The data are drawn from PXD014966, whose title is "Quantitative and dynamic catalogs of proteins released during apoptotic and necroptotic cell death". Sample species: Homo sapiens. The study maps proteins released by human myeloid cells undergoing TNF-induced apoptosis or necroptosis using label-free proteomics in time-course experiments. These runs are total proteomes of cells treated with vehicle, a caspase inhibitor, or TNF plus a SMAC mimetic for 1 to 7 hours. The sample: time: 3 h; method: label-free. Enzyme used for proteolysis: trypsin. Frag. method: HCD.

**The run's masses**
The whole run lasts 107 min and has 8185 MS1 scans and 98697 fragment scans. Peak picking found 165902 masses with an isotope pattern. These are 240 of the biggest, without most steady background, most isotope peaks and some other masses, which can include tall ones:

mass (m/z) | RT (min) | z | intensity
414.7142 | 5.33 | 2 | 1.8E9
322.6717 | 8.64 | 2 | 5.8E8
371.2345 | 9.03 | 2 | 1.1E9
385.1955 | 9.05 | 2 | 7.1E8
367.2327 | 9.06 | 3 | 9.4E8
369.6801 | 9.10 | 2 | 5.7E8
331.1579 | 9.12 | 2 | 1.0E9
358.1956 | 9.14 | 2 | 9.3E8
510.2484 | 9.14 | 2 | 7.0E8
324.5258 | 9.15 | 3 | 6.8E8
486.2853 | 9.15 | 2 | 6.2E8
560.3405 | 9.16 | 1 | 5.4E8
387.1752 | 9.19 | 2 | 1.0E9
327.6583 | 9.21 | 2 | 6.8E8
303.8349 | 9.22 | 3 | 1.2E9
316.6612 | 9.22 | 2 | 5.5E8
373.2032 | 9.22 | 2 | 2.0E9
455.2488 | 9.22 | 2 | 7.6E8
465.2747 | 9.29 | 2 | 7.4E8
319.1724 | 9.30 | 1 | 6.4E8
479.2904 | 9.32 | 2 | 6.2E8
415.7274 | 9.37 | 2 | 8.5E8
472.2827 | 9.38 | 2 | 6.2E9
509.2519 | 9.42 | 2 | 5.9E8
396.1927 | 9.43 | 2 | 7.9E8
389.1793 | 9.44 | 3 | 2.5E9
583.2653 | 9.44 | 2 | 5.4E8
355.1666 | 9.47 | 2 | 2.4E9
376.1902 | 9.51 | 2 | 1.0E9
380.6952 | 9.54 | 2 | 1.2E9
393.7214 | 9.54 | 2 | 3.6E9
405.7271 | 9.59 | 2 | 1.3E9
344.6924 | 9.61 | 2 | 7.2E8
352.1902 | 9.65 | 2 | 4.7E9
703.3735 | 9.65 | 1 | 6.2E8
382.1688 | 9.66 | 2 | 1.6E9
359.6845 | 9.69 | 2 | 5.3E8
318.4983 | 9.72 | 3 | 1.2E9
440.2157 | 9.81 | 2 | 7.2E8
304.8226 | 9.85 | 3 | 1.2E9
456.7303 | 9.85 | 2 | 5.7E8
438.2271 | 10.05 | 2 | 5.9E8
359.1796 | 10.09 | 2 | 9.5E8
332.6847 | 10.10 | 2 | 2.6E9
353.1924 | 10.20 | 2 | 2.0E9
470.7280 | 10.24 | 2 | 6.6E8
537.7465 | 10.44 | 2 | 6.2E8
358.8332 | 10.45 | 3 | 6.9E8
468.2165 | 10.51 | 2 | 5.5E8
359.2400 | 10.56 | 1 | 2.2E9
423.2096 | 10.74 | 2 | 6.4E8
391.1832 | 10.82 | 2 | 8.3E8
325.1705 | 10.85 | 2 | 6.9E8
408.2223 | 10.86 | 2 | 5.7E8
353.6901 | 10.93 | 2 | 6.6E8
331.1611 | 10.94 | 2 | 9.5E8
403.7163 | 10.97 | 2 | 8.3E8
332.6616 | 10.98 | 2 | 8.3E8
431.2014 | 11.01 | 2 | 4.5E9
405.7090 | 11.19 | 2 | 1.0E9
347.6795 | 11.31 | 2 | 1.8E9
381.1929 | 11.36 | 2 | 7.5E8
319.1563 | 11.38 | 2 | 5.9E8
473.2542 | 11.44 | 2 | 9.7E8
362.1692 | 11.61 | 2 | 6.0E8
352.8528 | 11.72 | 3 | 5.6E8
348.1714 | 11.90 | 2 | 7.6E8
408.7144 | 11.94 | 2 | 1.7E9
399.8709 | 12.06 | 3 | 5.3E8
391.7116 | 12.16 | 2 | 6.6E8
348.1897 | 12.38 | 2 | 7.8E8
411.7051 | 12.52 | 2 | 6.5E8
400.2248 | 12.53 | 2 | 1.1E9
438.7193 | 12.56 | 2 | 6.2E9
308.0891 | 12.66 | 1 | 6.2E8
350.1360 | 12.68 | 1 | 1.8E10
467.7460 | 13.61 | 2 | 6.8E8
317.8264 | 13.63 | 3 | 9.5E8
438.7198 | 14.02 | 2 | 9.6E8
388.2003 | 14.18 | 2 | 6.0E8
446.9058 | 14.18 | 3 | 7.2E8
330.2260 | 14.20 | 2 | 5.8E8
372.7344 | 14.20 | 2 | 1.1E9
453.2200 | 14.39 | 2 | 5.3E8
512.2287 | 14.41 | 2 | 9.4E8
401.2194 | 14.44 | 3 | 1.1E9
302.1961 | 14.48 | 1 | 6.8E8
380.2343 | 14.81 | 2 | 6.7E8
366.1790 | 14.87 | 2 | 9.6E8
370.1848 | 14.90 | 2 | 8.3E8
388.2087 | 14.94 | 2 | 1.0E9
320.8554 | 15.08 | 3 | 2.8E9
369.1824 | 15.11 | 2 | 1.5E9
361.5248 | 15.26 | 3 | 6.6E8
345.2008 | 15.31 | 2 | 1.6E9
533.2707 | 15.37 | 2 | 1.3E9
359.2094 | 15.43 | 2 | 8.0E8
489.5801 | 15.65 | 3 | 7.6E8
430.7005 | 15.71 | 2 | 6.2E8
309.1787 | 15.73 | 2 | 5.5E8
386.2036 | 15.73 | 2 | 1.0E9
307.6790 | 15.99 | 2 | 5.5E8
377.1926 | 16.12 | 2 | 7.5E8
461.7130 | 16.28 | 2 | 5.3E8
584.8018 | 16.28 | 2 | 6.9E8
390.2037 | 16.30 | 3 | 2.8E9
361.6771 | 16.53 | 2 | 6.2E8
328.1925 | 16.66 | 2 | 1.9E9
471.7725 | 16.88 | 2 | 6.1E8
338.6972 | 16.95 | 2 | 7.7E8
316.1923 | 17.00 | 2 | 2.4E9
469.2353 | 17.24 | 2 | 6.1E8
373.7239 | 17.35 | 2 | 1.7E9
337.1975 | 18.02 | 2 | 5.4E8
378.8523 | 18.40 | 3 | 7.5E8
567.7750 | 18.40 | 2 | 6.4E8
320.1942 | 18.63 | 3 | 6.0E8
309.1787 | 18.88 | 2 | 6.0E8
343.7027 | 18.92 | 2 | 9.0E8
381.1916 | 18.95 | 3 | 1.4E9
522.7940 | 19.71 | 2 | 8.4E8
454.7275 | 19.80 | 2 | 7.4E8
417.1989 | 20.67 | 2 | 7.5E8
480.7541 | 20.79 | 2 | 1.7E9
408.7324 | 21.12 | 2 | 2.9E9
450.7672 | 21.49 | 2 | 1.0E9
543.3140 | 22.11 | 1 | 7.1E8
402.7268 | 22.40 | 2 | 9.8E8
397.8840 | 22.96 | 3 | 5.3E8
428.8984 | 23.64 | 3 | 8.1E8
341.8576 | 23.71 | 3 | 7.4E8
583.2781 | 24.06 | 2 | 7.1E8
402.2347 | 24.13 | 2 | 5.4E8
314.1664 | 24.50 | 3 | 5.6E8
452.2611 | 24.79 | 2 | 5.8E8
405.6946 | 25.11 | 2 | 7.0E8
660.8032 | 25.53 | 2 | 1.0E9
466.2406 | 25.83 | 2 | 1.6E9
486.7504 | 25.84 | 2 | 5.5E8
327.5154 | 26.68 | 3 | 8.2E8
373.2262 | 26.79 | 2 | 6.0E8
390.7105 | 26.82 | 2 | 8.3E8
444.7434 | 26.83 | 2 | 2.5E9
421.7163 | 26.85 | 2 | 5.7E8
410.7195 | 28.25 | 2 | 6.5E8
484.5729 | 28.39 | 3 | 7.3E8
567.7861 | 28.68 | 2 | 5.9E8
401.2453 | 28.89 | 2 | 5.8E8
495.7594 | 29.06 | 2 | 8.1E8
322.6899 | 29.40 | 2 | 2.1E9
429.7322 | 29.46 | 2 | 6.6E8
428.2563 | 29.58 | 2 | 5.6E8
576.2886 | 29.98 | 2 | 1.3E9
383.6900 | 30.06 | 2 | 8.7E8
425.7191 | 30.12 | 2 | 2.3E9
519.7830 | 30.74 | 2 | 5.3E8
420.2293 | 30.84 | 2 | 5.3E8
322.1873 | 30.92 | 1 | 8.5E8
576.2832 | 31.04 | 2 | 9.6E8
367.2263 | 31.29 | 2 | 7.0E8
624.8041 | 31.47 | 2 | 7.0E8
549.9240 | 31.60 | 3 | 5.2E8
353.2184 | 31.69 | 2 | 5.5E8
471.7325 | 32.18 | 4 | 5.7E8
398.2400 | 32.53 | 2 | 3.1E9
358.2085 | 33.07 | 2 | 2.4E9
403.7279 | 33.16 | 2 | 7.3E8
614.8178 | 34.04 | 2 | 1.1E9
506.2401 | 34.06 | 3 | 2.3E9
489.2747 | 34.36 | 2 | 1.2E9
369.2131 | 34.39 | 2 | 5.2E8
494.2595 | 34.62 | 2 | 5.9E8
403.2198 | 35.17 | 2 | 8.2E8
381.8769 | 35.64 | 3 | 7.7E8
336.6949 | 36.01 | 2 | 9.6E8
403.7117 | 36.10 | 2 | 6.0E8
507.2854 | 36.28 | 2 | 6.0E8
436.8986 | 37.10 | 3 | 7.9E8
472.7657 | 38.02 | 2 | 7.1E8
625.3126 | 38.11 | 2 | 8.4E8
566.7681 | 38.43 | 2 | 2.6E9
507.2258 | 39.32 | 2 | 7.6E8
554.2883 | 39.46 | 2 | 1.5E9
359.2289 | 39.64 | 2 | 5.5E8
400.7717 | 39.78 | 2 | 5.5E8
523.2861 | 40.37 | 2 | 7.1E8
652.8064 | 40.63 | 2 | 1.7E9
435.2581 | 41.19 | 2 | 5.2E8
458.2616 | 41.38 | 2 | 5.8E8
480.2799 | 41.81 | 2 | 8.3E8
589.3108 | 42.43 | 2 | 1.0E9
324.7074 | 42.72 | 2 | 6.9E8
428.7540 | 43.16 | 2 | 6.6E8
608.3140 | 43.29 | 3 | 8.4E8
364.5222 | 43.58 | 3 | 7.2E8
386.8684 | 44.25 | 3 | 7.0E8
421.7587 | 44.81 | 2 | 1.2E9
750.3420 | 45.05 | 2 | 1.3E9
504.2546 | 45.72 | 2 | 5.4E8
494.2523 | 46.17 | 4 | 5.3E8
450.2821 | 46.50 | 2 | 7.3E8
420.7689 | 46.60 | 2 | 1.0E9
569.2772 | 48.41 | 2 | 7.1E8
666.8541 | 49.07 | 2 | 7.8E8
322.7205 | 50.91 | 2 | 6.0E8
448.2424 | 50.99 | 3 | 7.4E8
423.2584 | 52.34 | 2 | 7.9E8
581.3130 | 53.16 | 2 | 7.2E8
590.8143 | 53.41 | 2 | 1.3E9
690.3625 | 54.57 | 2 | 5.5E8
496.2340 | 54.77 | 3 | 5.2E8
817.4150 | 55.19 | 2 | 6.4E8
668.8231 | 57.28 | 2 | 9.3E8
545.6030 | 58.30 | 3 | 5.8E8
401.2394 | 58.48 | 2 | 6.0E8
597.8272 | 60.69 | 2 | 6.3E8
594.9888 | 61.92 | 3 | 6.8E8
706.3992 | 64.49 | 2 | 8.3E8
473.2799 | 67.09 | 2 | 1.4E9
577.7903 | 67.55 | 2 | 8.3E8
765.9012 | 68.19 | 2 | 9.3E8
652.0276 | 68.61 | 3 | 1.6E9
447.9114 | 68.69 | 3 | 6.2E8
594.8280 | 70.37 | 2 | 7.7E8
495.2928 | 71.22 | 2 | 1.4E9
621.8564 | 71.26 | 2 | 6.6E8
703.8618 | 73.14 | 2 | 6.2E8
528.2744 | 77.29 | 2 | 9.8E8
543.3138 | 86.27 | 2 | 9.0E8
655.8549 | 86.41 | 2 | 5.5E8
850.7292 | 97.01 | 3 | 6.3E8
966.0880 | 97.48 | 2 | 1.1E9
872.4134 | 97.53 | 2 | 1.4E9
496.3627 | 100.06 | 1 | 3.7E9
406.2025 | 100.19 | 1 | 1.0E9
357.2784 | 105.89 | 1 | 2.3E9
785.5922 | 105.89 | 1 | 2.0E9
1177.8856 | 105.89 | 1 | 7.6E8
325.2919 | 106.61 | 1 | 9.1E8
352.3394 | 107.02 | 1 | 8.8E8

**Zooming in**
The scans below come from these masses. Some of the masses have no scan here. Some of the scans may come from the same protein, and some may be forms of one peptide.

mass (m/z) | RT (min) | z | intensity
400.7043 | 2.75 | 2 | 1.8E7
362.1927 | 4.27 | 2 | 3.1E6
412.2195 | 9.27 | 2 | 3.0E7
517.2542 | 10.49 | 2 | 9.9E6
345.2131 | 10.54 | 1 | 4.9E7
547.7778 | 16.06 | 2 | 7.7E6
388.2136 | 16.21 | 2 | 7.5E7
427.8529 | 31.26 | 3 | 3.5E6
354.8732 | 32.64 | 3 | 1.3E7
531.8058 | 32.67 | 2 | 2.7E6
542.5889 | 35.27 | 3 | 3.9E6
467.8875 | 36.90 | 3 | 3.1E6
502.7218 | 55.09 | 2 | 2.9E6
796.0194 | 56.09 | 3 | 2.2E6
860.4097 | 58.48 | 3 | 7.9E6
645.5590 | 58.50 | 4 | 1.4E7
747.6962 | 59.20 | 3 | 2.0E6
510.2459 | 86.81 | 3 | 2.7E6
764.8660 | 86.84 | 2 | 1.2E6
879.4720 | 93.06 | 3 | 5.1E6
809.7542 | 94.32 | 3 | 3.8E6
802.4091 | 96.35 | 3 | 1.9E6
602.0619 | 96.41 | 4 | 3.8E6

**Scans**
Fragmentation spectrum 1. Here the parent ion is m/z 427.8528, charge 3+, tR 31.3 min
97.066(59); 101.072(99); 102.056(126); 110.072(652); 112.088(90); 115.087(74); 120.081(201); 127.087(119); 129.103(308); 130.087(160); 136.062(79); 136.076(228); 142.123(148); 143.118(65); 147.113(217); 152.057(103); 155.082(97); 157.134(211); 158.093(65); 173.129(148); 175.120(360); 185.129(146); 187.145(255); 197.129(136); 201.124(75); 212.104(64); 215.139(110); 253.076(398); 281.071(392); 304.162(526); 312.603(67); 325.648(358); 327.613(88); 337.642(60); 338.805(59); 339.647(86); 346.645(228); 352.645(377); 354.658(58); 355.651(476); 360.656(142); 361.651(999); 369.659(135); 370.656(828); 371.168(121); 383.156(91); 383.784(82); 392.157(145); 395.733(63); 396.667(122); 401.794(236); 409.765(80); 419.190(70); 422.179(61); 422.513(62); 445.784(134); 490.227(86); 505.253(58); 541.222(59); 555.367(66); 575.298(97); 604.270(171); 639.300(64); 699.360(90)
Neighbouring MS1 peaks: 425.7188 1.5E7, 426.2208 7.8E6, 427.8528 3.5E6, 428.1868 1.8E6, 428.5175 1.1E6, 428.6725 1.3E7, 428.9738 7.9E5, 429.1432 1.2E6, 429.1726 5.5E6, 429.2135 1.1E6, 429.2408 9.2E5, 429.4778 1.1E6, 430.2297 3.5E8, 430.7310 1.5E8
Best match: C[Pyro-carbamidomethyl]HFIHNADER
Confidence: 75%
What each peak is:
* 102.06 = Imm-E
* 110.07 = Imm-H
* 112.09 = Imm-R-NH3
* 120.08 = Imm-F
* 158.09 = y(1)-NH3
* 175.12 = y(1)
* 253.08 = a(2)
* 281.07 = b(2)
* 304.16 = y(2)
* 339.65 = b(5)++
* 371.17 = y(6)++
* 396.67 = b(6)++
* 419.19 = y(3)
* 422.18 = p-NH3+++
* 422.51 = p-NH3+++ 13C
* 490.23 = y(4)
* 541.22 = b(4)
* 604.27 = y(5)

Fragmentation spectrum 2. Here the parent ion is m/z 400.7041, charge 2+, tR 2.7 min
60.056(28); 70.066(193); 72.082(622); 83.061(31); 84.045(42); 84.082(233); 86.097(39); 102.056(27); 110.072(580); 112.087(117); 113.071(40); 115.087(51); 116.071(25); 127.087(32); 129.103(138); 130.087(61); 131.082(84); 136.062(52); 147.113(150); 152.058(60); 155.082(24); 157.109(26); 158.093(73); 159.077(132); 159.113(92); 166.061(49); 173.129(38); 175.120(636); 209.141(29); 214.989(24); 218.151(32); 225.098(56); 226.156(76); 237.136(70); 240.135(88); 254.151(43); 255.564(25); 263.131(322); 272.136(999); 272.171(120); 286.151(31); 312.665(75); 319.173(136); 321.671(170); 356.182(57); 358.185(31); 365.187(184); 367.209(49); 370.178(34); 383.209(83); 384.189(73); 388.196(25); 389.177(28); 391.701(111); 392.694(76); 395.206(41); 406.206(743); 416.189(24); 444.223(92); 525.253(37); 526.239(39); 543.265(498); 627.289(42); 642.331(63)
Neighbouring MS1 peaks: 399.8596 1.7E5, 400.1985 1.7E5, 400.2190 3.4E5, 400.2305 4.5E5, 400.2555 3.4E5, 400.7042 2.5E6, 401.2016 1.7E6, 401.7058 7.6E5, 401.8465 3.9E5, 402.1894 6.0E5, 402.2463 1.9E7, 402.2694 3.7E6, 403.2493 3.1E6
Best match: ASVHSSGR
Confidence: 99%
What each peak is:
* 72.08 = Imm-V
* 110.07 = Imm-H
* 112.09 = Imm-R-NH3
* 131.08 = a(2)
* 157.11 = y(1)-H2O
* 158.09 = y(1)-NH3
* 159.08 = b(2)
* 175.12 = y(1)
* 209.14 = internal VH-CO
* 225.10 = internal HS
* 237.14 = internal VH
* 240.14 = b(3)-H2O
* 263.13 = y(5)-H2O++
* 272.14 = y(5)++
* 312.67 = y(6)-H2O++
* 319.17 = y(3)
* 321.67 = y(6)++
* 356.18 = y(7)-H2O++
* 365.19 = y(7)++
* 367.21 = a(4)
* 388.20 = y(4)-H2O
* 389.18 = y(4)-NH3
* 391.70 = p-H2O++
* 395.21 = b(4)
* 406.21 = y(4)
* 525.25 = y(5)-H2O
* 526.24 = y(5)-NH3
* 543.27 = y(5)
* 642.33 = y(6)

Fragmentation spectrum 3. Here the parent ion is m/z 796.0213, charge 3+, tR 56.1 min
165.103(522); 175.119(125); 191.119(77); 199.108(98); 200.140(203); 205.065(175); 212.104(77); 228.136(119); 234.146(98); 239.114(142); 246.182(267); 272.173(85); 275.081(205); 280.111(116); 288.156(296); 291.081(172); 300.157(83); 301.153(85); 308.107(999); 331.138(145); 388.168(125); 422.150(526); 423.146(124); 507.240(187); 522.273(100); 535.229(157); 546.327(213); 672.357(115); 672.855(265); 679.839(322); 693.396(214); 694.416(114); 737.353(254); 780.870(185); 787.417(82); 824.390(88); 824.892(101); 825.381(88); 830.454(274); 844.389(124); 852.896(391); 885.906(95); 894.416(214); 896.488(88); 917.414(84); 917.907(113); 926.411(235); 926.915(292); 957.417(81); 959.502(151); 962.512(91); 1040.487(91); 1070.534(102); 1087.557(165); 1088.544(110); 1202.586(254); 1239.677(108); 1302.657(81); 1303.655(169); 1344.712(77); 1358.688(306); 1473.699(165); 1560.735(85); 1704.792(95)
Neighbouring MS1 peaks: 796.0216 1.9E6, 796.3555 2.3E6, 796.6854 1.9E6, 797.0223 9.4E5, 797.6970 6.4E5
Best match: unidentified

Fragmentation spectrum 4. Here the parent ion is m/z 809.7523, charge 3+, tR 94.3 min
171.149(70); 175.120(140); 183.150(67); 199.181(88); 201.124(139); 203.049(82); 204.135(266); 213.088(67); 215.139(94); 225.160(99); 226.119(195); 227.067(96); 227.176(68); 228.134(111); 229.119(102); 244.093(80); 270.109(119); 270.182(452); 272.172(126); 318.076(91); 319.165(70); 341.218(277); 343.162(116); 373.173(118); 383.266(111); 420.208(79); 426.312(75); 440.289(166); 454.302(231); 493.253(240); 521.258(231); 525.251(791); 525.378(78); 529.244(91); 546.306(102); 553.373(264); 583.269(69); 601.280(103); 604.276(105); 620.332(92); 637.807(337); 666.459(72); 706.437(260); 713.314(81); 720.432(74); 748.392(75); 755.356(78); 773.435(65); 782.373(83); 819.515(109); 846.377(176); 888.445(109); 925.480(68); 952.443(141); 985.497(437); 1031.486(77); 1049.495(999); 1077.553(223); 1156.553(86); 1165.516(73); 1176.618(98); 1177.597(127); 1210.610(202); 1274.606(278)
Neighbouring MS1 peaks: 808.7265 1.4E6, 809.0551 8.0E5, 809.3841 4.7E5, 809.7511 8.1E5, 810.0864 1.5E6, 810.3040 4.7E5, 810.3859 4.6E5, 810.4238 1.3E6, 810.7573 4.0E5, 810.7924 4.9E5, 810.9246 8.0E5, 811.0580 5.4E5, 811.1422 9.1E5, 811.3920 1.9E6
Best match: GVLIAVLDTGVDPGAPGM[Oxidation]QVTTDGK
Confidence: 99%
What each peak is:
* 199.18 = internal LI-CO
* 201.12 = internal VT
* 204.14 = y(2)
* 213.09 = internal DP
* 226.12 = internal PGA
* 227.18 = internal LI
* 228.13 = internal QV
* 229.12 = internal LD
* 270.11 = internal DPG
* 270.18 = b(3)
* 319.17 = y(3)
* 373.17 = internal DTGV
* 383.27 = b(4)
* 420.21 = y(4)
* 454.30 = b(5)
* 493.25 = y(10)-CH4SO++
* 521.26 = y(5)
* 525.25 = y(10)++
* 525.38 = a(6)
* 529.24 = internal PGM[Oxidation]QV
* 553.37 = b(6)
* 620.33 = y(6)
* 637.81 = y(13)++
* 666.46 = b(7)
* 748.39 = y(7)
* 888.45 = y(9)-CH4SO
* 952.44 = y(9)
* 985.50 = y(10)-CH4SO
* 1031.49 = y(10)-H2O
* 1049.50 = y(10)
* 1176.62 = y(24)-H2O++
* 1210.61 = y(13)-CH4SO
* 1274.61 = y(13)

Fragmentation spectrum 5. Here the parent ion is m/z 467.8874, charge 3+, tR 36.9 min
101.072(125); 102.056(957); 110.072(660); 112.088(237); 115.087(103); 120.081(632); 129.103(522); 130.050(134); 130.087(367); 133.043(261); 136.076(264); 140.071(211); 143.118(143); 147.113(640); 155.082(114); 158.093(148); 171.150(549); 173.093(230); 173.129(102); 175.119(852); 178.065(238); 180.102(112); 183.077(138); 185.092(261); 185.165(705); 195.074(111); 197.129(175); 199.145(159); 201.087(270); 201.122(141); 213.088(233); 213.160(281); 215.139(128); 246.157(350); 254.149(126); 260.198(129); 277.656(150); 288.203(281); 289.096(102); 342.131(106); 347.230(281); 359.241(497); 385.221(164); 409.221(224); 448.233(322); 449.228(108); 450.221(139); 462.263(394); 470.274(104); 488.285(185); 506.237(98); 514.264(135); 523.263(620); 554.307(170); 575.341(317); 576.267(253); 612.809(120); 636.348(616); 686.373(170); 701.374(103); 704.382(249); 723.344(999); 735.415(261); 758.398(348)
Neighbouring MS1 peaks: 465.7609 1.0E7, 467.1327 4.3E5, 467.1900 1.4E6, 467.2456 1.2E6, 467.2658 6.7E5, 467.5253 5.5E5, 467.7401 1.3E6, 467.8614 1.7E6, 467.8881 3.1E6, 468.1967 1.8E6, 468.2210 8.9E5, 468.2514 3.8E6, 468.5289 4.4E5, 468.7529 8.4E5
Best match: C[Carbamidomethyl]QFAHGFHELR
Confidence: 99%
What each peak is:
* 101.07 = Imm-Q
* 102.06 = Imm-E
* 110.07 = Imm-H
* 112.09 = Imm-R-NH3
* 120.08 = Imm-F
* 133.04 = a(1)
* 158.09 = y(1)-NH3
* 175.12 = y(1)
* 277.66 = y(4)++
* 288.20 = y(2)
* 289.10 = b(2)
* 448.23 = y(7)++
* 554.31 = y(4)
* 701.37 = y(5)
* 758.40 = y(6)

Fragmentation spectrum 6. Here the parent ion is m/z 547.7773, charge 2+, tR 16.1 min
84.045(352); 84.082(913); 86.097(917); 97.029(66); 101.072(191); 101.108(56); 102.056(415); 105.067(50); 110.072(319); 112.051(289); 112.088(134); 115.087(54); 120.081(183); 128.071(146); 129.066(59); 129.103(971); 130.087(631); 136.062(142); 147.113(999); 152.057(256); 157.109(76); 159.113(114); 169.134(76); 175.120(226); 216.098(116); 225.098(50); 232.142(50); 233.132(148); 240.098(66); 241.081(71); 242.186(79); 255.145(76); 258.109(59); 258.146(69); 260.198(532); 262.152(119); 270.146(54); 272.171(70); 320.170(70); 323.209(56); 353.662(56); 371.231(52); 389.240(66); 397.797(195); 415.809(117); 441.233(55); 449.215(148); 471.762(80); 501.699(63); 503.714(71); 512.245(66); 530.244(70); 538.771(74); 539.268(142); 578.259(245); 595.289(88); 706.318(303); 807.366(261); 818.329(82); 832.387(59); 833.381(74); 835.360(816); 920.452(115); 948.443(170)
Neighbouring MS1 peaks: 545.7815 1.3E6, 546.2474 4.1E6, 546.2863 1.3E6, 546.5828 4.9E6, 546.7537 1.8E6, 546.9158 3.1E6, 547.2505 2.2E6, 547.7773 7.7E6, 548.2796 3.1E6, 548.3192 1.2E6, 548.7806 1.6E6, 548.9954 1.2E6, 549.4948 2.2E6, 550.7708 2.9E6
Best match: RYEEQELK
Confidence: 99%
What each peak is:
* 84.05 = Imm-E-H2O
* 84.08 = Imm-K-NH3
* 86.10 = Imm-L/I
* 101.07 = Imm-Q
* 101.11 = Imm-K
* 102.06 = Imm-E
* 112.09 = Imm-R-NH3
* 129.10 = y(1)-H2O
* 130.09 = y(1)-NH3
* 147.11 = y(1)
* 240.10 = internal EQ-H2O
* 242.19 = y(2)-H2O
* 258.11 = internal EQ
* 260.20 = y(2)
* 320.17 = b(2)
* 353.66 = b(5)++
* 371.23 = y(3)-H2O
* 389.24 = y(3)
* 449.22 = b(3)
* 538.77 = p-H2O++
* 539.27 = p-NH3++
* 578.26 = b(4)
* 706.32 = b(5)
* 807.37 = a(6)
* 818.33 = b(6)-NH3
* 835.36 = b(6)
* 920.45 = a(7)
* 948.44 = b(7)

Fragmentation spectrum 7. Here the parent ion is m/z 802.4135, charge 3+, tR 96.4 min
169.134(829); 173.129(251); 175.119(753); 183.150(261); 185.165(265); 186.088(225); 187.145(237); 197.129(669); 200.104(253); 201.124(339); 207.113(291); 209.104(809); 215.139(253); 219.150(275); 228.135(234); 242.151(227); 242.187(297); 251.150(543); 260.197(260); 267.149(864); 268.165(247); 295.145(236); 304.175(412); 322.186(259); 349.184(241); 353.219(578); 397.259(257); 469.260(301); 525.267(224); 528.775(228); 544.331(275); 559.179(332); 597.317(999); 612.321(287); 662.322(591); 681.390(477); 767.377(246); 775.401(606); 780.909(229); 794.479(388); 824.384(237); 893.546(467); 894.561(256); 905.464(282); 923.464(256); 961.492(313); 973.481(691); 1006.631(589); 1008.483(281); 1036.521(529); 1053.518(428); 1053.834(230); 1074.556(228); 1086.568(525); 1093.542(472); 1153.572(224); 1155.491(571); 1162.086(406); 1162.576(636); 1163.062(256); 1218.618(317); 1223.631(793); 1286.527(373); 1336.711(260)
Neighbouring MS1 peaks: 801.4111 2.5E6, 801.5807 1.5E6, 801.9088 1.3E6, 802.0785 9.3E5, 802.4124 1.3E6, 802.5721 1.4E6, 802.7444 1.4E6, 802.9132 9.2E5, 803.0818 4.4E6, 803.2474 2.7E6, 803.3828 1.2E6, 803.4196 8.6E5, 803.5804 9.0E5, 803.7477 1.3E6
Best match: HALFQPC[Carbamidomethyl]DGEMIIVLHFHLK
Confidence: 99%
What each peak is:
* 209.10 = b(2)
* 242.19 = y(2)-H2O
* 260.20 = y(2)
* 304.18 = b(3)-H2O
* 322.19 = b(3)
* 397.26 = y(3)
* 469.26 = b(4)
* 544.33 = y(4)
* 597.32 = b(5)
* 681.39 = y(5)
* 794.48 = y(6)
* 893.55 = y(7)
* 1006.63 = y(8)
* 1155.49 = b(10)
* 1286.53 = b(11)

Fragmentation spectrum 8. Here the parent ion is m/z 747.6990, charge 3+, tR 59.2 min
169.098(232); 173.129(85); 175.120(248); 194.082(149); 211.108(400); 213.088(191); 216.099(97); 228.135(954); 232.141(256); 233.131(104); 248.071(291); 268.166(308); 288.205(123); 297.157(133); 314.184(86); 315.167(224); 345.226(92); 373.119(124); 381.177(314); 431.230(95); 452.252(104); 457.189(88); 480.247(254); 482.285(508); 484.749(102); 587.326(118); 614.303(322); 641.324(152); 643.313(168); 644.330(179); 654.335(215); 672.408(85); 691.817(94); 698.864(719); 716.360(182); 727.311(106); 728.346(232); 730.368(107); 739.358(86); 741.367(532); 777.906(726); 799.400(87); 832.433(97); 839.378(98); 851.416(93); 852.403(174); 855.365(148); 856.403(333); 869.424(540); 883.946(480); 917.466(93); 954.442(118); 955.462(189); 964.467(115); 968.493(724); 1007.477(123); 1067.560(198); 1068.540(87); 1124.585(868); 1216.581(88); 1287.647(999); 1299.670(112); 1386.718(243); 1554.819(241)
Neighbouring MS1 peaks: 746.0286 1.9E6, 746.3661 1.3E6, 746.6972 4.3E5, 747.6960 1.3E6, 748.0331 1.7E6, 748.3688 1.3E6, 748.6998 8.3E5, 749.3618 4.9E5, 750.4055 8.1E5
Best match: VQSC[Carbamidomethyl]PDPAVYGVVQSGDHIGR
Confidence: 99%
What each peak is:
* 169.10 = internal PA
* 175.12 = y(1)
* 211.11 = b(2)-NH3
* 213.09 = internal PD
* 216.10 = internal QS
* 228.14 = b(2)
* 232.14 = y(2)
* 233.13 = y(4)-NH3++
* 248.07 = internal SC[Carbamidomethyl]
* 268.17 = internal PAV
* 297.16 = b(3)-H2O
* 315.17 = b(3)
* 345.23 = y(3)
* 373.12 = internal C[Carbamidomethyl]PD
* 381.18 = internal PDPA
* 431.23 = internal PAVY
* 457.19 = b(4)-H2O
* 480.25 = internal PDPAV
* 482.29 = y(4)
* 484.75 = y(9)++
* 643.31 = internal PDPAVY
* 644.33 = y(12)++
* 654.34 = y(6)
* 741.37 = y(7)
* 777.91 = y(15)++
* 851.42 = y(8)-H2O
* 852.40 = y(8)-NH3
* 855.37 = b(8)
* 869.42 = y(8)
* 883.95 = y(17)++
* 954.44 = b(9)
* 968.49 = y(9)
* 1007.48 = y(19)++
* 1067.56 = y(10)
* 1124.59 = y(11)
* 1287.65 = y(12)
* 1386.72 = y(13)
* 1554.82 = y(15)

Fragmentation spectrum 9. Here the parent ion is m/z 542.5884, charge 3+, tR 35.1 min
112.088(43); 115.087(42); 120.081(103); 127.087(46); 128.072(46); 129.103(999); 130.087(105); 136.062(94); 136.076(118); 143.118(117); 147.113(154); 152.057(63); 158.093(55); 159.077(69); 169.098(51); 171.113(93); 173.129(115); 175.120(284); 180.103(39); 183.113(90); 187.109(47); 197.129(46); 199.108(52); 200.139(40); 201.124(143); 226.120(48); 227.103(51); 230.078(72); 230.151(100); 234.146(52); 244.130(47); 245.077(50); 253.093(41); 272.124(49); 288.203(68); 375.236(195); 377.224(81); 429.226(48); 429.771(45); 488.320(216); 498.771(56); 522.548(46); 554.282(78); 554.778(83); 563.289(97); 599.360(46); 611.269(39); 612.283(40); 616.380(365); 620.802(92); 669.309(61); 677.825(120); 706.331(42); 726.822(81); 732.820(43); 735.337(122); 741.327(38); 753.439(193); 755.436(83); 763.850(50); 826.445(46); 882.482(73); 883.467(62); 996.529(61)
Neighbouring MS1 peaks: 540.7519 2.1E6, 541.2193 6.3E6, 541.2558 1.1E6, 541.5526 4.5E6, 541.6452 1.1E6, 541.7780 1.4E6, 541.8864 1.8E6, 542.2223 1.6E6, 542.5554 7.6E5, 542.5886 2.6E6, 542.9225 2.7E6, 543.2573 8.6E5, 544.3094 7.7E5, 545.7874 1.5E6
Best match: [Carbamidomethyl]-VDNDENEHQLSLR
Confidence: 75%
What each peak is:
* 112.09 = Imm-R-NH3
* 129.10 = a(1)
* 158.09 = y(1)-NH3
* 173.13 = internal LS-CO
* 175.12 = y(1)
* 183.11 = internal LS-H2O
* 201.12 = internal LS
* 230.08 = internal DN
* 244.13 = a(2)
* 245.08 = internal DE
* 272.12 = b(2)
* 288.20 = y(2)
* 375.24 = y(3)
* 377.22 = y(6)++
* 488.32 = y(4)
* 498.77 = y(8)++
* 554.28 = y(9)-H2O++
* 554.78 = y(9)-NH3++
* 563.29 = y(9)++
* 612.28 = y(10)-NH3++
* 616.38 = y(5)
* 620.80 = y(10)++
* 669.31 = y(11)-NH3++
* 677.83 = y(11)++
* 726.82 = y(12)-NH3++
* 735.34 = y(12)++
* 753.44 = y(6)
* 882.48 = y(7)
* 996.53 = y(8)

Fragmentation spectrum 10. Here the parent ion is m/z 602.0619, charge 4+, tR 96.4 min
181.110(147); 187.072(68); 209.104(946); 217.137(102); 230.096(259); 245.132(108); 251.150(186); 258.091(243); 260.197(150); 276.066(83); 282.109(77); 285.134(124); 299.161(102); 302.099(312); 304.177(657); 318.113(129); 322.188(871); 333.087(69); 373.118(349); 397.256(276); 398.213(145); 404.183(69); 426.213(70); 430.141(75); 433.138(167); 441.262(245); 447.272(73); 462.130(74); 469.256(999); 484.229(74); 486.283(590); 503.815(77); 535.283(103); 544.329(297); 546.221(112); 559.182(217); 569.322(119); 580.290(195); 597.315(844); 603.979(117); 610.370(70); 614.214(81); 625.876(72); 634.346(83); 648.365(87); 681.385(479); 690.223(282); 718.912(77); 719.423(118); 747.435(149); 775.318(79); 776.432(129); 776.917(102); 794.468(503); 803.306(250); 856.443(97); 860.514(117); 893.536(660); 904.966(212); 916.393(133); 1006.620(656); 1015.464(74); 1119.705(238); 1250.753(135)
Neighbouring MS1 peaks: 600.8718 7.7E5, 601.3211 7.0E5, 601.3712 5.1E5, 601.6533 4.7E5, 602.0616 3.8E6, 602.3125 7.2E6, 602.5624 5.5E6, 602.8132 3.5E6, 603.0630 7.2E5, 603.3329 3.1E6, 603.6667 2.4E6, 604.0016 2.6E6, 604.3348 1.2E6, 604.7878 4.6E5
The same neutral mass as scan 7, at another charge and at about the same time. Recurring here: that scan's b(5), y(2), y(3), y(4), y(5), y(6), y(7) and y(8).
Best match: HALFQPC[Carbamidomethyl]DGEMIIVLHFHLK
Confidence: 99%
What each peak is:
* 181.11 = a(2)
* 187.07 = internal GE
* 209.10 = b(2)
* 217.14 = internal MI-CO
* 230.10 = internal PC[Carbamidomethyl]-CO
* 245.13 = internal MI
* 251.15 = internal LH
* 258.09 = internal PC[Carbamidomethyl]
* 260.20 = y(2)
* 276.07 = internal C[Carbamidomethyl]D
* 285.13 = internal HF
* 299.16 = b(5)++
* 302.10 = internal DGE
* 304.18 = b(3)-H2O
* 318.11 = internal GEM
* 322.19 = b(3)
* 333.09 = internal C[Carbamidomethyl]DG
* 373.12 = internal PC[Carbamidomethyl]D
* 397.26 = y(3)
* 430.14 = internal PC[Carbamidomethyl]DG
* 433.14 = internal DGEM
* 441.26 = a(4)
* 447.27 = y(7)++
* 462.13 = internal C[Carbamidomethyl]DGE
* 469.26 = b(4)
* 503.82 = y(8)++
* 535.28 = internal LHFH
* 544.33 = y(4)
* 559.18 = internal PC[Carbamidomethyl]DGE
* 569.32 = a(5)
* 580.29 = b(5)-NH3
* 597.32 = b(5)
* 625.88 = y(10)++
* 681.39 = y(5)
* 690.22 = internal PC[Carbamidomethyl]DGEM
* 718.91 = y(12)++
* 794.47 = y(6)
* 856.44 = y(14)++
* 893.54 = y(7)
* 904.97 = y(15)++
* 1006.62 = y(8)
* 1119.71 = y(9)
* 1250.75 = y(10)

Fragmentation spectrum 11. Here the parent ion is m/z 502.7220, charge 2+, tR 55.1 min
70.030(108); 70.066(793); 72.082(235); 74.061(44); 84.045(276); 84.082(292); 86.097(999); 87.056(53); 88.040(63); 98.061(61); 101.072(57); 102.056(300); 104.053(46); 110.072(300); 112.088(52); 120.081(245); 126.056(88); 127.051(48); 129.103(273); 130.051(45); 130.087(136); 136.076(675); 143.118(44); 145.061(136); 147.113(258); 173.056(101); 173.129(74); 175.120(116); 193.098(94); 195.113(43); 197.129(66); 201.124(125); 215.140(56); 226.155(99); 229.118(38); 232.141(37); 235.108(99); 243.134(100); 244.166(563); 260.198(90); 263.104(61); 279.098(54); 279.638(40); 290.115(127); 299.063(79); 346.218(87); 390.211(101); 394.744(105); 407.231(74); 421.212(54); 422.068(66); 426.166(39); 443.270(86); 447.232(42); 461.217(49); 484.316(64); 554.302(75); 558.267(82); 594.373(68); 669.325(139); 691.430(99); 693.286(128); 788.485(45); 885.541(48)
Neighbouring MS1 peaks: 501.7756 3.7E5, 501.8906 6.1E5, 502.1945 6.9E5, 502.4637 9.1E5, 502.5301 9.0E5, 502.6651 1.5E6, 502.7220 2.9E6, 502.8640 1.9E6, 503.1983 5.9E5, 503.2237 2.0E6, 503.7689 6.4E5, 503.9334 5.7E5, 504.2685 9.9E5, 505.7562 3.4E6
Best match: N[Deamidated]GYDFYPK
Confidence: 98%
What each peak is:
* 70.07 = Imm-P
* 84.08 = Imm-K-NH3
* 88.04 = a(1)
* 120.08 = Imm-F
* 129.10 = y(1)-H2O
* 130.09 = y(1)-NH3
* 136.08 = Imm-Y
* 145.06 = a(2)
* 147.11 = y(1)
* 173.06 = b(2)
* 226.16 = y(2)-H2O
* 244.17 = y(2)
* 407.23 = y(3)
* 426.17 = internal YDF
* 554.30 = y(4)
* 669.33 = y(5)

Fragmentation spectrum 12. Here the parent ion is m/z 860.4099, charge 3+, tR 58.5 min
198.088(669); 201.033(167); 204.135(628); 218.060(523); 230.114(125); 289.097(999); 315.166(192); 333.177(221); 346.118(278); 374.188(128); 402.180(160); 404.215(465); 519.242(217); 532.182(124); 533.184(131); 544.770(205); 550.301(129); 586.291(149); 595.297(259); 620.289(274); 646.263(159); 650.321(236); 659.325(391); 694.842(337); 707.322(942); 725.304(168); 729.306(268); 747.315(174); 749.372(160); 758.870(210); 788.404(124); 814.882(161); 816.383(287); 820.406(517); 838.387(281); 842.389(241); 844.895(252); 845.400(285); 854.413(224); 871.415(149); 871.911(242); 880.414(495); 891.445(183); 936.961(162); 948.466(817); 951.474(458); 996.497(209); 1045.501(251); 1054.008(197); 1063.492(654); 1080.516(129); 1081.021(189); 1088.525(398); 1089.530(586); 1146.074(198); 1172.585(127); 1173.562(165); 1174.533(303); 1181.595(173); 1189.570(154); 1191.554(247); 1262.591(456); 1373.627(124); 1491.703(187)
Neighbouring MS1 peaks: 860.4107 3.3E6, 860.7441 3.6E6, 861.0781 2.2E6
Best match: GC[Carbamidomethyl]ALADHLLHTQAQDGAISTDAEGK
Confidence: 99%
What each peak is:
* 204.14 = y(2)
* 218.06 = b(2)
* 230.11 = internal TQ
* 289.10 = b(3)
* 315.17 = y(3)-H2O
* 333.18 = y(3)
* 374.19 = a(4)
* 402.18 = b(4)
* 404.22 = y(4)
* 519.24 = y(5)
* 544.77 = b(10)++
* 586.29 = b(11)-H2O++
* 595.30 = b(11)++
* 620.29 = y(6)
* 650.32 = b(12)-H2O++
* 659.33 = b(12)++
* 694.84 = b(13)++
* 707.32 = y(7)
* 725.30 = b(7)
* 758.87 = b(14)++
* 814.88 = y(16)++
* 816.38 = b(15)++
* 820.41 = y(8)
* 838.39 = b(8)
* 844.90 = b(16)++
* 845.40 = b(16)++ 13C
* 854.41 = p-H2O+++
* 871.42 = y(17)++
* 871.91 = y(17)++ 13C
* 880.41 = b(17)++
* 891.45 = y(9)
* 936.96 = b(18)++
* 948.47 = y(10)
* 951.47 = b(9)
* 996.50 = y(19)++
* 1045.50 = y(20)-NH3++
* 1054.01 = y(20)++
* 1063.49 = y(11)
* 1080.52 = y(21)-H2O++
* 1081.02 = y(21)-NH3++
* 1088.53 = b(10)
* 1089.53 = y(21)++
* 1146.07 = y(22)++
* 1172.59 = y(23)-H2O++
* 1174.53 = y(12)-NH3
* 1181.60 = y(23)++
* 1189.57 = b(11)
* 1191.55 = y(12)
* 1262.59 = y(13)
* 1373.63 = y(14)-NH3
* 1491.70 = y(15)

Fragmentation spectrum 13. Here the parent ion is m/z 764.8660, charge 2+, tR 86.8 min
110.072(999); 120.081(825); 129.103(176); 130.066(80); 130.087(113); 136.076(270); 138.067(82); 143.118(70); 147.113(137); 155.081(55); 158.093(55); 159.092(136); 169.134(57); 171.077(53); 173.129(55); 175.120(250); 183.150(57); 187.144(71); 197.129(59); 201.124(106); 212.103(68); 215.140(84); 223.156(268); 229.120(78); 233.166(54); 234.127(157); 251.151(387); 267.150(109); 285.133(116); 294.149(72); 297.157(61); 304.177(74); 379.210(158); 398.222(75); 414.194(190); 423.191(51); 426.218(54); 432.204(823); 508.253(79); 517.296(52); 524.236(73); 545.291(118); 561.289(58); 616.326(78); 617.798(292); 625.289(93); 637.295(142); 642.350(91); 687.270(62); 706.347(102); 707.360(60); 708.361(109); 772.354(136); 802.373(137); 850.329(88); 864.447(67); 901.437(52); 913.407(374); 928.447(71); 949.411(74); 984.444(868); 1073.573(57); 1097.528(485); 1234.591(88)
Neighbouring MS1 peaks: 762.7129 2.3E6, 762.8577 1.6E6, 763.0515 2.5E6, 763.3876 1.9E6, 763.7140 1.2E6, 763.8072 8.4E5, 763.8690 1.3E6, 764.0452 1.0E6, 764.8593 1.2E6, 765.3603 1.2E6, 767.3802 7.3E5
Best match: FFHLAFEEEFGR
Confidence: 99%
What each peak is:
* 110.07 = Imm-H
* 120.08 = Imm-F
* 158.09 = y(1)-NH3
* 175.12 = y(1)
* 223.16 = internal HL-CO
* 251.15 = internal HL
* 267.15 = a(2)
* 285.13 = internal FH
* 379.21 = y(3)
* 398.22 = internal FHL
* 414.19 = b(3)-H2O
* 432.20 = b(3)
* 508.25 = y(4)
* 517.30 = a(4)
* 545.29 = b(4)
* 616.33 = b(5)
* 617.80 = y(10)++
* 637.30 = y(5)
* 913.41 = y(7)
* 984.44 = y(8)
* 1097.53 = y(9)
* 1234.59 = y(10)

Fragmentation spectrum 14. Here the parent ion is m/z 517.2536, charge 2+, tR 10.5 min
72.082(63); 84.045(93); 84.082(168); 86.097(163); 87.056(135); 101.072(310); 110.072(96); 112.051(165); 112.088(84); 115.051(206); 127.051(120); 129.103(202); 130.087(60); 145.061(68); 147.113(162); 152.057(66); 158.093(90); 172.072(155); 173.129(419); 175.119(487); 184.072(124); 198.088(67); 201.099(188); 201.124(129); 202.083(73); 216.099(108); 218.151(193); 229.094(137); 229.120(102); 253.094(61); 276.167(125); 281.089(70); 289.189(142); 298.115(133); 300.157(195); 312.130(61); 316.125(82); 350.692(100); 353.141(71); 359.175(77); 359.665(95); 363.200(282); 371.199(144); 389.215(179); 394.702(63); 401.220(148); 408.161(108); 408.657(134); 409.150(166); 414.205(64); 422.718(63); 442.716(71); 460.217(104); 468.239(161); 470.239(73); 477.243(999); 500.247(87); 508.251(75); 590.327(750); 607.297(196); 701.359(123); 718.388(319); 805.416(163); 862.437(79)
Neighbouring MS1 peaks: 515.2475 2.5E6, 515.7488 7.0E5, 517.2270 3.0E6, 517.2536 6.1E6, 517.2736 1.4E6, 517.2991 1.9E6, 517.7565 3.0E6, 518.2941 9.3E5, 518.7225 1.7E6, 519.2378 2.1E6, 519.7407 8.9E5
Best match: GGGGSQINSTR
Confidence: 99%
What each peak is:
* 84.05 = Imm-Q-NH3
* 86.10 = Imm-L/I
* 87.06 = a(2)
* 101.07 = Imm-Q
* 112.09 = Imm-R-NH3
* 115.05 = b(2)
* 127.05 = internal GS-H2O
* 145.06 = internal GS
* 158.09 = y(1)-NH3
* 172.07 = b(3)
* 175.12 = y(1)
* 184.07 = internal NS-H2O
* 198.09 = internal SQ-H2O
* 201.10 = a(4)
* 202.08 = internal NS
* 216.10 = internal SQ
* 229.09 = b(4)
* 276.17 = y(2)
* 298.12 = b(5)-H2O
* 316.13 = b(5)
* 350.69 = y(6)-H2O++
* 363.20 = y(3)
* 394.70 = y(7)-NH3++
* 422.72 = y(8)-H2O++
* 460.22 = y(4)-NH3
* 477.24 = y(4)
* 508.25 = p-H2O++
* 590.33 = y(5)
* 701.36 = y(6)-NH3
* 718.39 = y(6)
* 805.42 = y(7)
* 862.44 = y(8)

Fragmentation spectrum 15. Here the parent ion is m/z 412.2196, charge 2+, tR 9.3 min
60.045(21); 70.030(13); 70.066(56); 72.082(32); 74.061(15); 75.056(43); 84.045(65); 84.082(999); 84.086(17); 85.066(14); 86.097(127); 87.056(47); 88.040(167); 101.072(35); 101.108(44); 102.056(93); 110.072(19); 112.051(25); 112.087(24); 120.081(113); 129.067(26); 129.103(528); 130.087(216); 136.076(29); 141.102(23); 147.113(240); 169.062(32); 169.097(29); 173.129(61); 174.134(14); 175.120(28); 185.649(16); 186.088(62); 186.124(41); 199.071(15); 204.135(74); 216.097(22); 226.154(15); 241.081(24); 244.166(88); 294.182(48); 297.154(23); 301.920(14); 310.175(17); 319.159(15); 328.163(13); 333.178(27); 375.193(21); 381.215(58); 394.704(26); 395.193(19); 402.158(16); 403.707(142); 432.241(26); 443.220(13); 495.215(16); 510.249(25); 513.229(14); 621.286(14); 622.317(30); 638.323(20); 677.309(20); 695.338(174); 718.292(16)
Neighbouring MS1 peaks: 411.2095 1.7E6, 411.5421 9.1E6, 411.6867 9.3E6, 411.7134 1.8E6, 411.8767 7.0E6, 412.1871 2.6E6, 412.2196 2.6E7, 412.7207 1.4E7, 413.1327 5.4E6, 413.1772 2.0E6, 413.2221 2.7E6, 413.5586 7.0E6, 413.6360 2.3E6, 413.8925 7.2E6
Best match: KGQESFK
Confidence: 99%
What each peak is:
* 60.05 = Imm-S
* 84.05 = Imm-E-H2O
* 84.08 = Imm-K-NH3
* 101.07 = Imm-Q
* 101.11 = a(1)
* 102.06 = Imm-E
* 120.08 = Imm-F
* 129.10 = y(1)-H2O
* 130.09 = y(1)-NH3
* 147.11 = y(1)
* 169.10 = b(2)-NH3
* 186.12 = b(2)
* 294.18 = y(2)
* 297.15 = b(3)-NH3
* 381.22 = y(3)
* 403.71 = p-NH3++
* 513.23 = b(5)-NH3
* 621.29 = y(5)-NH3
* 638.32 = y(5)
* 695.34 = y(6)

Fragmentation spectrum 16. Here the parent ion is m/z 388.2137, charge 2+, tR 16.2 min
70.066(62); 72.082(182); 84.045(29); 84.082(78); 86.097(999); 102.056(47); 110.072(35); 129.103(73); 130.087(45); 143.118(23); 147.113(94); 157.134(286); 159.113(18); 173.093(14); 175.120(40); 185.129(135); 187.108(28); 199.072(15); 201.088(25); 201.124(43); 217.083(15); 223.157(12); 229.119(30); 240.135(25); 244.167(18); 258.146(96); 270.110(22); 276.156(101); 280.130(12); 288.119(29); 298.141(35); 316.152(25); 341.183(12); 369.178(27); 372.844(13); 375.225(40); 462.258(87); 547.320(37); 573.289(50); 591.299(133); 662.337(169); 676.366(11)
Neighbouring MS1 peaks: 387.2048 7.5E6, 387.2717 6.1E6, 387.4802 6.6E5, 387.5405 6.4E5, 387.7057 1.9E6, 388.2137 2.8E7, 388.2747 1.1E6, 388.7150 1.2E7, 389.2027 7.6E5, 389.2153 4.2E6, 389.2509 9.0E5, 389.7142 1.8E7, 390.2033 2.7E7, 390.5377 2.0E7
Best match: LAESVEK
Confidence: 99%
What each peak is:
* 72.08 = Imm-V
* 84.05 = Imm-E-H2O
* 84.08 = Imm-K-NH3
* 86.10 = Imm-L/I
* 102.06 = Imm-E
* 129.10 = y(1)-H2O
* 130.09 = y(1)-NH3
* 147.11 = y(1)
* 157.13 = a(2)
* 159.11 = internal SV-CO
* 173.09 = internal AE-CO
* 185.13 = b(2)
* 187.11 = internal SV
* 199.07 = internal ES-H2O
* 201.09 = internal AE
* 201.12 = internal VE-CO
* 217.08 = internal ES
* 229.12 = internal VE
* 258.15 = y(2)-H2O
* 270.11 = internal AES-H2O
* 276.16 = y(2)
* 288.12 = internal AES
* 298.14 = internal ESV-H2O
* 316.15 = internal ESV
* 375.23 = y(3)
* 462.26 = y(4)
* 573.29 = y(5)-H2O
* 591.30 = y(5)
* 662.34 = y(6)

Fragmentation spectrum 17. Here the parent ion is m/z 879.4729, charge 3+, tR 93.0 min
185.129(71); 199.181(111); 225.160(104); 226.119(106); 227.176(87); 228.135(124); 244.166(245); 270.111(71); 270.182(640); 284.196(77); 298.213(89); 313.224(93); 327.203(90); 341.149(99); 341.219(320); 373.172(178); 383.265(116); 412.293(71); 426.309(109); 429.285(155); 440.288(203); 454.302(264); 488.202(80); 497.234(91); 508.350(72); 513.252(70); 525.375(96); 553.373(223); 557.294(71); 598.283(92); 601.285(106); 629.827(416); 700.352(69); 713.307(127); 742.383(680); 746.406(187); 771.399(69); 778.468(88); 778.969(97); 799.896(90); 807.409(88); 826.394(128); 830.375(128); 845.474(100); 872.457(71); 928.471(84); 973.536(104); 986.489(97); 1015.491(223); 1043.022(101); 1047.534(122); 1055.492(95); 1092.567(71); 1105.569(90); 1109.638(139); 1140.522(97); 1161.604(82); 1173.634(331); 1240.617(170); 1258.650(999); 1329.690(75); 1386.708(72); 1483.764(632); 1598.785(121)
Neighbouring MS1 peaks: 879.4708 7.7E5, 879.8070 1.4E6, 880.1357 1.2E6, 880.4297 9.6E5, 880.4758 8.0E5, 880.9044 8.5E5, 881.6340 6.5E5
Relative to scan 4, this peptide measures about 209.16 Da heavier. The peaks in common include that scan's b(3), b(4), b(5) and b(6). Shifted by that mass, divided by the ion's charge: scan 4's y(9) to 1161.60 (y(11) here), y(10) to 1258.65 (y(12) here), y(10)++ to 629.83 (y(12)++ here), y(13) to 1483.76 (y(15) here), y(13)++ to 742.38 (y(15)++ here).
Best match: GVLIAVLDTGVDPGAPGMQVTTDGKPK
Confidence: 99%
What each peak is:
* 185.13 = internal IA
* 199.18 = internal LI-CO
* 226.12 = internal PGA
* 227.18 = internal LI
* 228.14 = internal QV
* 244.17 = y(2)
* 270.11 = internal DPG
* 270.18 = b(3)
* 284.20 = internal IAV
* 298.21 = internal LIA
* 341.15 = internal DPGA
* 373.17 = internal DTGV
* 383.27 = b(4)
* 426.31 = a(5)
* 429.29 = y(4)
* 454.30 = b(5)
* 513.25 = internal PGMQV
* 525.38 = a(6)
* 553.37 = b(6)
* 629.83 = y(12)++
* 742.38 = y(15)++
* 746.41 = y(7)
* 799.90 = y(16)++
* 845.47 = y(8)
* 928.47 = y(19)++
* 973.54 = y(9)
* 1161.60 = y(11)
* 1258.65 = y(12)
* 1329.69 = y(13)
* 1386.71 = y(14)
* 1483.76 = y(15)
* 1598.79 = y(16)

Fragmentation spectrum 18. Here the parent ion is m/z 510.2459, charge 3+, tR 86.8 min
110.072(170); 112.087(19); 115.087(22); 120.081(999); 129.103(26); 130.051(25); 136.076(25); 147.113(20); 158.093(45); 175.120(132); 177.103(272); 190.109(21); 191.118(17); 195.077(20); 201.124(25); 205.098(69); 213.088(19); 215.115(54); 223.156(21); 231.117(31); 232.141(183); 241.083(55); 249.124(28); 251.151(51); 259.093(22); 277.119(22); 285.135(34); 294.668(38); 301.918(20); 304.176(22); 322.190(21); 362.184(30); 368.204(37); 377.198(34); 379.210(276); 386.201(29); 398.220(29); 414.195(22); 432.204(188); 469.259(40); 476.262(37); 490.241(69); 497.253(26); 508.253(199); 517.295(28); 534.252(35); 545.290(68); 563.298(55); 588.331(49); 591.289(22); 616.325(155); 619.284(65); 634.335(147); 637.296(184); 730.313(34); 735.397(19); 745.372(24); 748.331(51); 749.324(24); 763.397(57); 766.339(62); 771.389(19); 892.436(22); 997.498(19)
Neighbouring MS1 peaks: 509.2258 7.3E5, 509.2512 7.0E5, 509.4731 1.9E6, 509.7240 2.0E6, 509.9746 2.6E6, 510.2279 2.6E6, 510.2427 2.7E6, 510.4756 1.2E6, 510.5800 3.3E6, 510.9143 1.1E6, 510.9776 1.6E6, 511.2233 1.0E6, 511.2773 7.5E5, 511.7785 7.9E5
Same neutral mass as scan 13, at another charge and at about the same time. Recurring here: that scan's b(3), b(4), b(5), y(1), y(3), y(4) and y(5).
Best match: FFHLAFEEEFGR
Confidence: 99%
What each peak is:
* 110.07 = Imm-H
* 112.09 = Imm-R-NH3
* 120.08 = Imm-F
* 158.09 = y(1)-NH3
* 175.12 = y(1)
* 177.10 = internal FG-CO
* 190.11 = y(3)++
* 205.10 = internal FG
* 215.12 = y(2)-NH3
* 223.16 = internal HL-CO
* 232.14 = y(2)
* 241.08 = internal EE-H2O
* 249.12 = internal FE-CO
* 251.15 = internal HL
* 259.09 = internal EE
* 277.12 = internal FE
* 285.14 = internal FH
* 322.19 = internal HLA
* 362.18 = y(3)-NH3
* 379.21 = y(3)
* 398.22 = internal FHL
* 414.20 = b(3)-H2O
* 432.20 = b(3)
* 469.26 = internal FHLA
* 490.24 = y(4)-H2O
* 508.25 = y(4)
* 517.30 = a(4)
* 545.29 = b(4)
* 588.33 = a(5)
* 616.33 = b(5)
* 619.28 = y(5)-H2O
* 637.30 = y(5)
* 735.40 = a(6)
* 748.33 = y(6)-H2O
* 763.40 = b(6)
* 766.34 = y(6)
* 892.44 = b(7)

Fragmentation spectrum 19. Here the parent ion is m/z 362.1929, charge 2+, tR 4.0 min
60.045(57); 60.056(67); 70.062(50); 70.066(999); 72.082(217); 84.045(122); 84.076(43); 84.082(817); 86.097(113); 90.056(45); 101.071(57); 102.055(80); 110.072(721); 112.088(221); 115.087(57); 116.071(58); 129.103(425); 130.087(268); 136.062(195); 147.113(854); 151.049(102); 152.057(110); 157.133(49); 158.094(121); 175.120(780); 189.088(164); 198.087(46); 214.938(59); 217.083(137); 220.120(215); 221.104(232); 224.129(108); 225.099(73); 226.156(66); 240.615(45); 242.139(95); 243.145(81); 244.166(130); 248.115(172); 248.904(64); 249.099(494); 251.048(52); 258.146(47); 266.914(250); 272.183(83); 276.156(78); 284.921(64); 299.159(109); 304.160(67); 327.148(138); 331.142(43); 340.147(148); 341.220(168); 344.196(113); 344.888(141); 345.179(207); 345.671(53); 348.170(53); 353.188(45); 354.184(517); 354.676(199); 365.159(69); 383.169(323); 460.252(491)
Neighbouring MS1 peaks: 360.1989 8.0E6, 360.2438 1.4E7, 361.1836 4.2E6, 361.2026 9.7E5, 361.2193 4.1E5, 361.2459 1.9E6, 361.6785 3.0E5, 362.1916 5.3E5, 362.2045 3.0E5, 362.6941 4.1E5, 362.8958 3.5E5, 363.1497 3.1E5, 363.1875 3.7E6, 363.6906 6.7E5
Best match: HSSAPPK
Confidence: 85%
What each peak is:
* 60.05 = Imm-S
* 70.07 = Imm-P
* 84.08 = Imm-K-NH3
* 110.07 = Imm-H
* 129.10 = y(1)-H2O
* 130.09 = y(1)-NH3
* 147.11 = y(1)
* 225.10 = b(2)
* 226.16 = y(2)-H2O
* 240.62 = b(5)++
* 244.17 = y(2)
* 341.22 = y(3)
* 353.19 = p-H2O++
* 365.16 = b(4)-H2O
* 383.17 = b(4)

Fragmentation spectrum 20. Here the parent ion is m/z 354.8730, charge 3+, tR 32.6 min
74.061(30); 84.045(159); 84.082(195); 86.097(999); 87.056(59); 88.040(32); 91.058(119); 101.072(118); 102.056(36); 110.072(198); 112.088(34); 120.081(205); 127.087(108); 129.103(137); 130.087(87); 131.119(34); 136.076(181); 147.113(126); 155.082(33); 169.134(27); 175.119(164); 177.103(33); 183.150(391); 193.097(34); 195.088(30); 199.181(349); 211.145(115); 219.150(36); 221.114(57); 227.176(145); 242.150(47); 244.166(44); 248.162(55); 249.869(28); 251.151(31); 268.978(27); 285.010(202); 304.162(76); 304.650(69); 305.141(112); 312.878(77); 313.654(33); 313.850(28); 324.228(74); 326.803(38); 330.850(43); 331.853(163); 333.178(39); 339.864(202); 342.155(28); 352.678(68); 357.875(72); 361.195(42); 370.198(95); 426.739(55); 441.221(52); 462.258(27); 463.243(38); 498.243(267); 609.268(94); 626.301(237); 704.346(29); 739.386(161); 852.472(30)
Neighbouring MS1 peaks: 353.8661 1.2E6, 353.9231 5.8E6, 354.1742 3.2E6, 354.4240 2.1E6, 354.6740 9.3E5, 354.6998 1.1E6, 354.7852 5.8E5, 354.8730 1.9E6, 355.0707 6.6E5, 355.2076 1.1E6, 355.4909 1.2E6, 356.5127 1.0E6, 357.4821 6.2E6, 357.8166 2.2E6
Best match: PILLQGHER
Confidence: 99%
What each peak is:
* 84.05 = Imm-E-H2O
* 86.10 = Imm-L/I
* 101.07 = Imm-Q
* 102.06 = Imm-E
* 110.07 = Imm-H
* 112.09 = Imm-R-NH3
* 175.12 = y(1)
* 183.15 = a(2)
* 195.09 = internal GH
* 199.18 = internal IL-CO
* 211.15 = b(2)
* 221.11 = y(3)++
* 227.18 = internal IL
* 242.15 = internal LQ
* 304.16 = y(2)
* 304.65 = y(5)-H2O++
* 305.14 = y(5)-NH3++
* 313.65 = y(5)++
* 324.23 = b(3)
* 361.20 = y(6)-H2O++
* 370.20 = y(6)++
* 426.74 = y(7)++
* 441.22 = y(3)
* 498.24 = y(4)
* 626.30 = y(5)
* 739.39 = y(6)
* 852.47 = y(7)

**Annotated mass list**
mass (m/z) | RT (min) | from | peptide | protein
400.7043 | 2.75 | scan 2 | ASVHSSGR | SUPT16H
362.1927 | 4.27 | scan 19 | HSSAPPK | SUPT16H (or a close relative)
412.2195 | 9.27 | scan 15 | KGQESFK | NPM1
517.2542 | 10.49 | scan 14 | GGGGSQINSTR | ZFP36L2
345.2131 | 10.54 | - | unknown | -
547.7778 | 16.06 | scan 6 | RYEEQELK | ZC3H13
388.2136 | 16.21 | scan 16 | LAESVEK | SUPT16H
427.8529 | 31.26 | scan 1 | C[Pyro-carbamidomethyl]HFIHNADER (uncertain) | ZFP36L2, if the peptide is right
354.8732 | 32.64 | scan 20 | PILLQGHER | EIF3I
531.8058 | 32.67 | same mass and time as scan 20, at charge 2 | PILLQGHER | EIF3I
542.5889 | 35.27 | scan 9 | [Carbamidomethyl]-VDNDENEHQLSLR (uncertain) | NPM1, if the peptide is right
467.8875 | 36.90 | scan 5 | C[Carbamidomethyl]QFAHGFHELR | ZFP36L2
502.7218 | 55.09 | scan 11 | N[Deamidated]GYDFYPK | TPP2
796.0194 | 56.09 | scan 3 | unknown | -
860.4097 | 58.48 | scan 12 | GC[Carbamidomethyl]ALADHLLHTQAQDGAISTDAEGK | TPP2
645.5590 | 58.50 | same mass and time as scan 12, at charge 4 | GC[Carbamidomethyl]ALADHLLHTQAQDGAISTDAEGK | TPP2
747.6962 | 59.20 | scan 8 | VQSC[Carbamidomethyl]PDPAVYGVVQSGDHIGR | UBE2O
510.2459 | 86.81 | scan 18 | FFHLAFEEEFGR | EIF3I
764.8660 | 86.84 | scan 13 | FFHLAFEEEFGR | EIF3I
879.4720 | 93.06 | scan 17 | GVLIAVLDTGVDPGAPGMQVTTDGKPK | TPP2
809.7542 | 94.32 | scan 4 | GVLIAVLDTGVDPGAPGM[Oxidation]QVTTDGK | TPP2
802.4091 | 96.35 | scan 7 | HALFQPC[Carbamidomethyl]DGEMIIVLHFHLK | SUPT16H
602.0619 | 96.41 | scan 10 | HALFQPC[Carbamidomethyl]DGEMIIVLHFHLK | SUPT16H

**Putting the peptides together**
- Scans 2, 7, 10, 16 and 19: 4 peptides of FACT complex subunit SPT16 (SUPT16H, Q9Y5B9). These scans cover residues 217-223, 706-725, 1022-1029 and 1037-1043 of its 1047 residues. 1 of the peptides could also come from a close relative.
- Scans 4, 11, 12 and 17: 4 peptides of Tripeptidyl-peptidase 2 (TPP2, P29144). These scans cover residues 37-63, 116-123 and 1128-1152 of its 1249 residues.
- Scans 5 and 14: 2 peptides of mRNA decay activator protein ZFP36L2 (ZFP36L2, P47974). These scans cover residues 143-153 and 174-184 of its 494 residues. Scan 1 may belong here too.
- Scans 13, 18 and 20: 2 peptides of Eukaryotic translation initiation factor 3 subunit I (EIF3I, Q13347). These scans cover residues 3-11 and 269-280 of its 325 residues.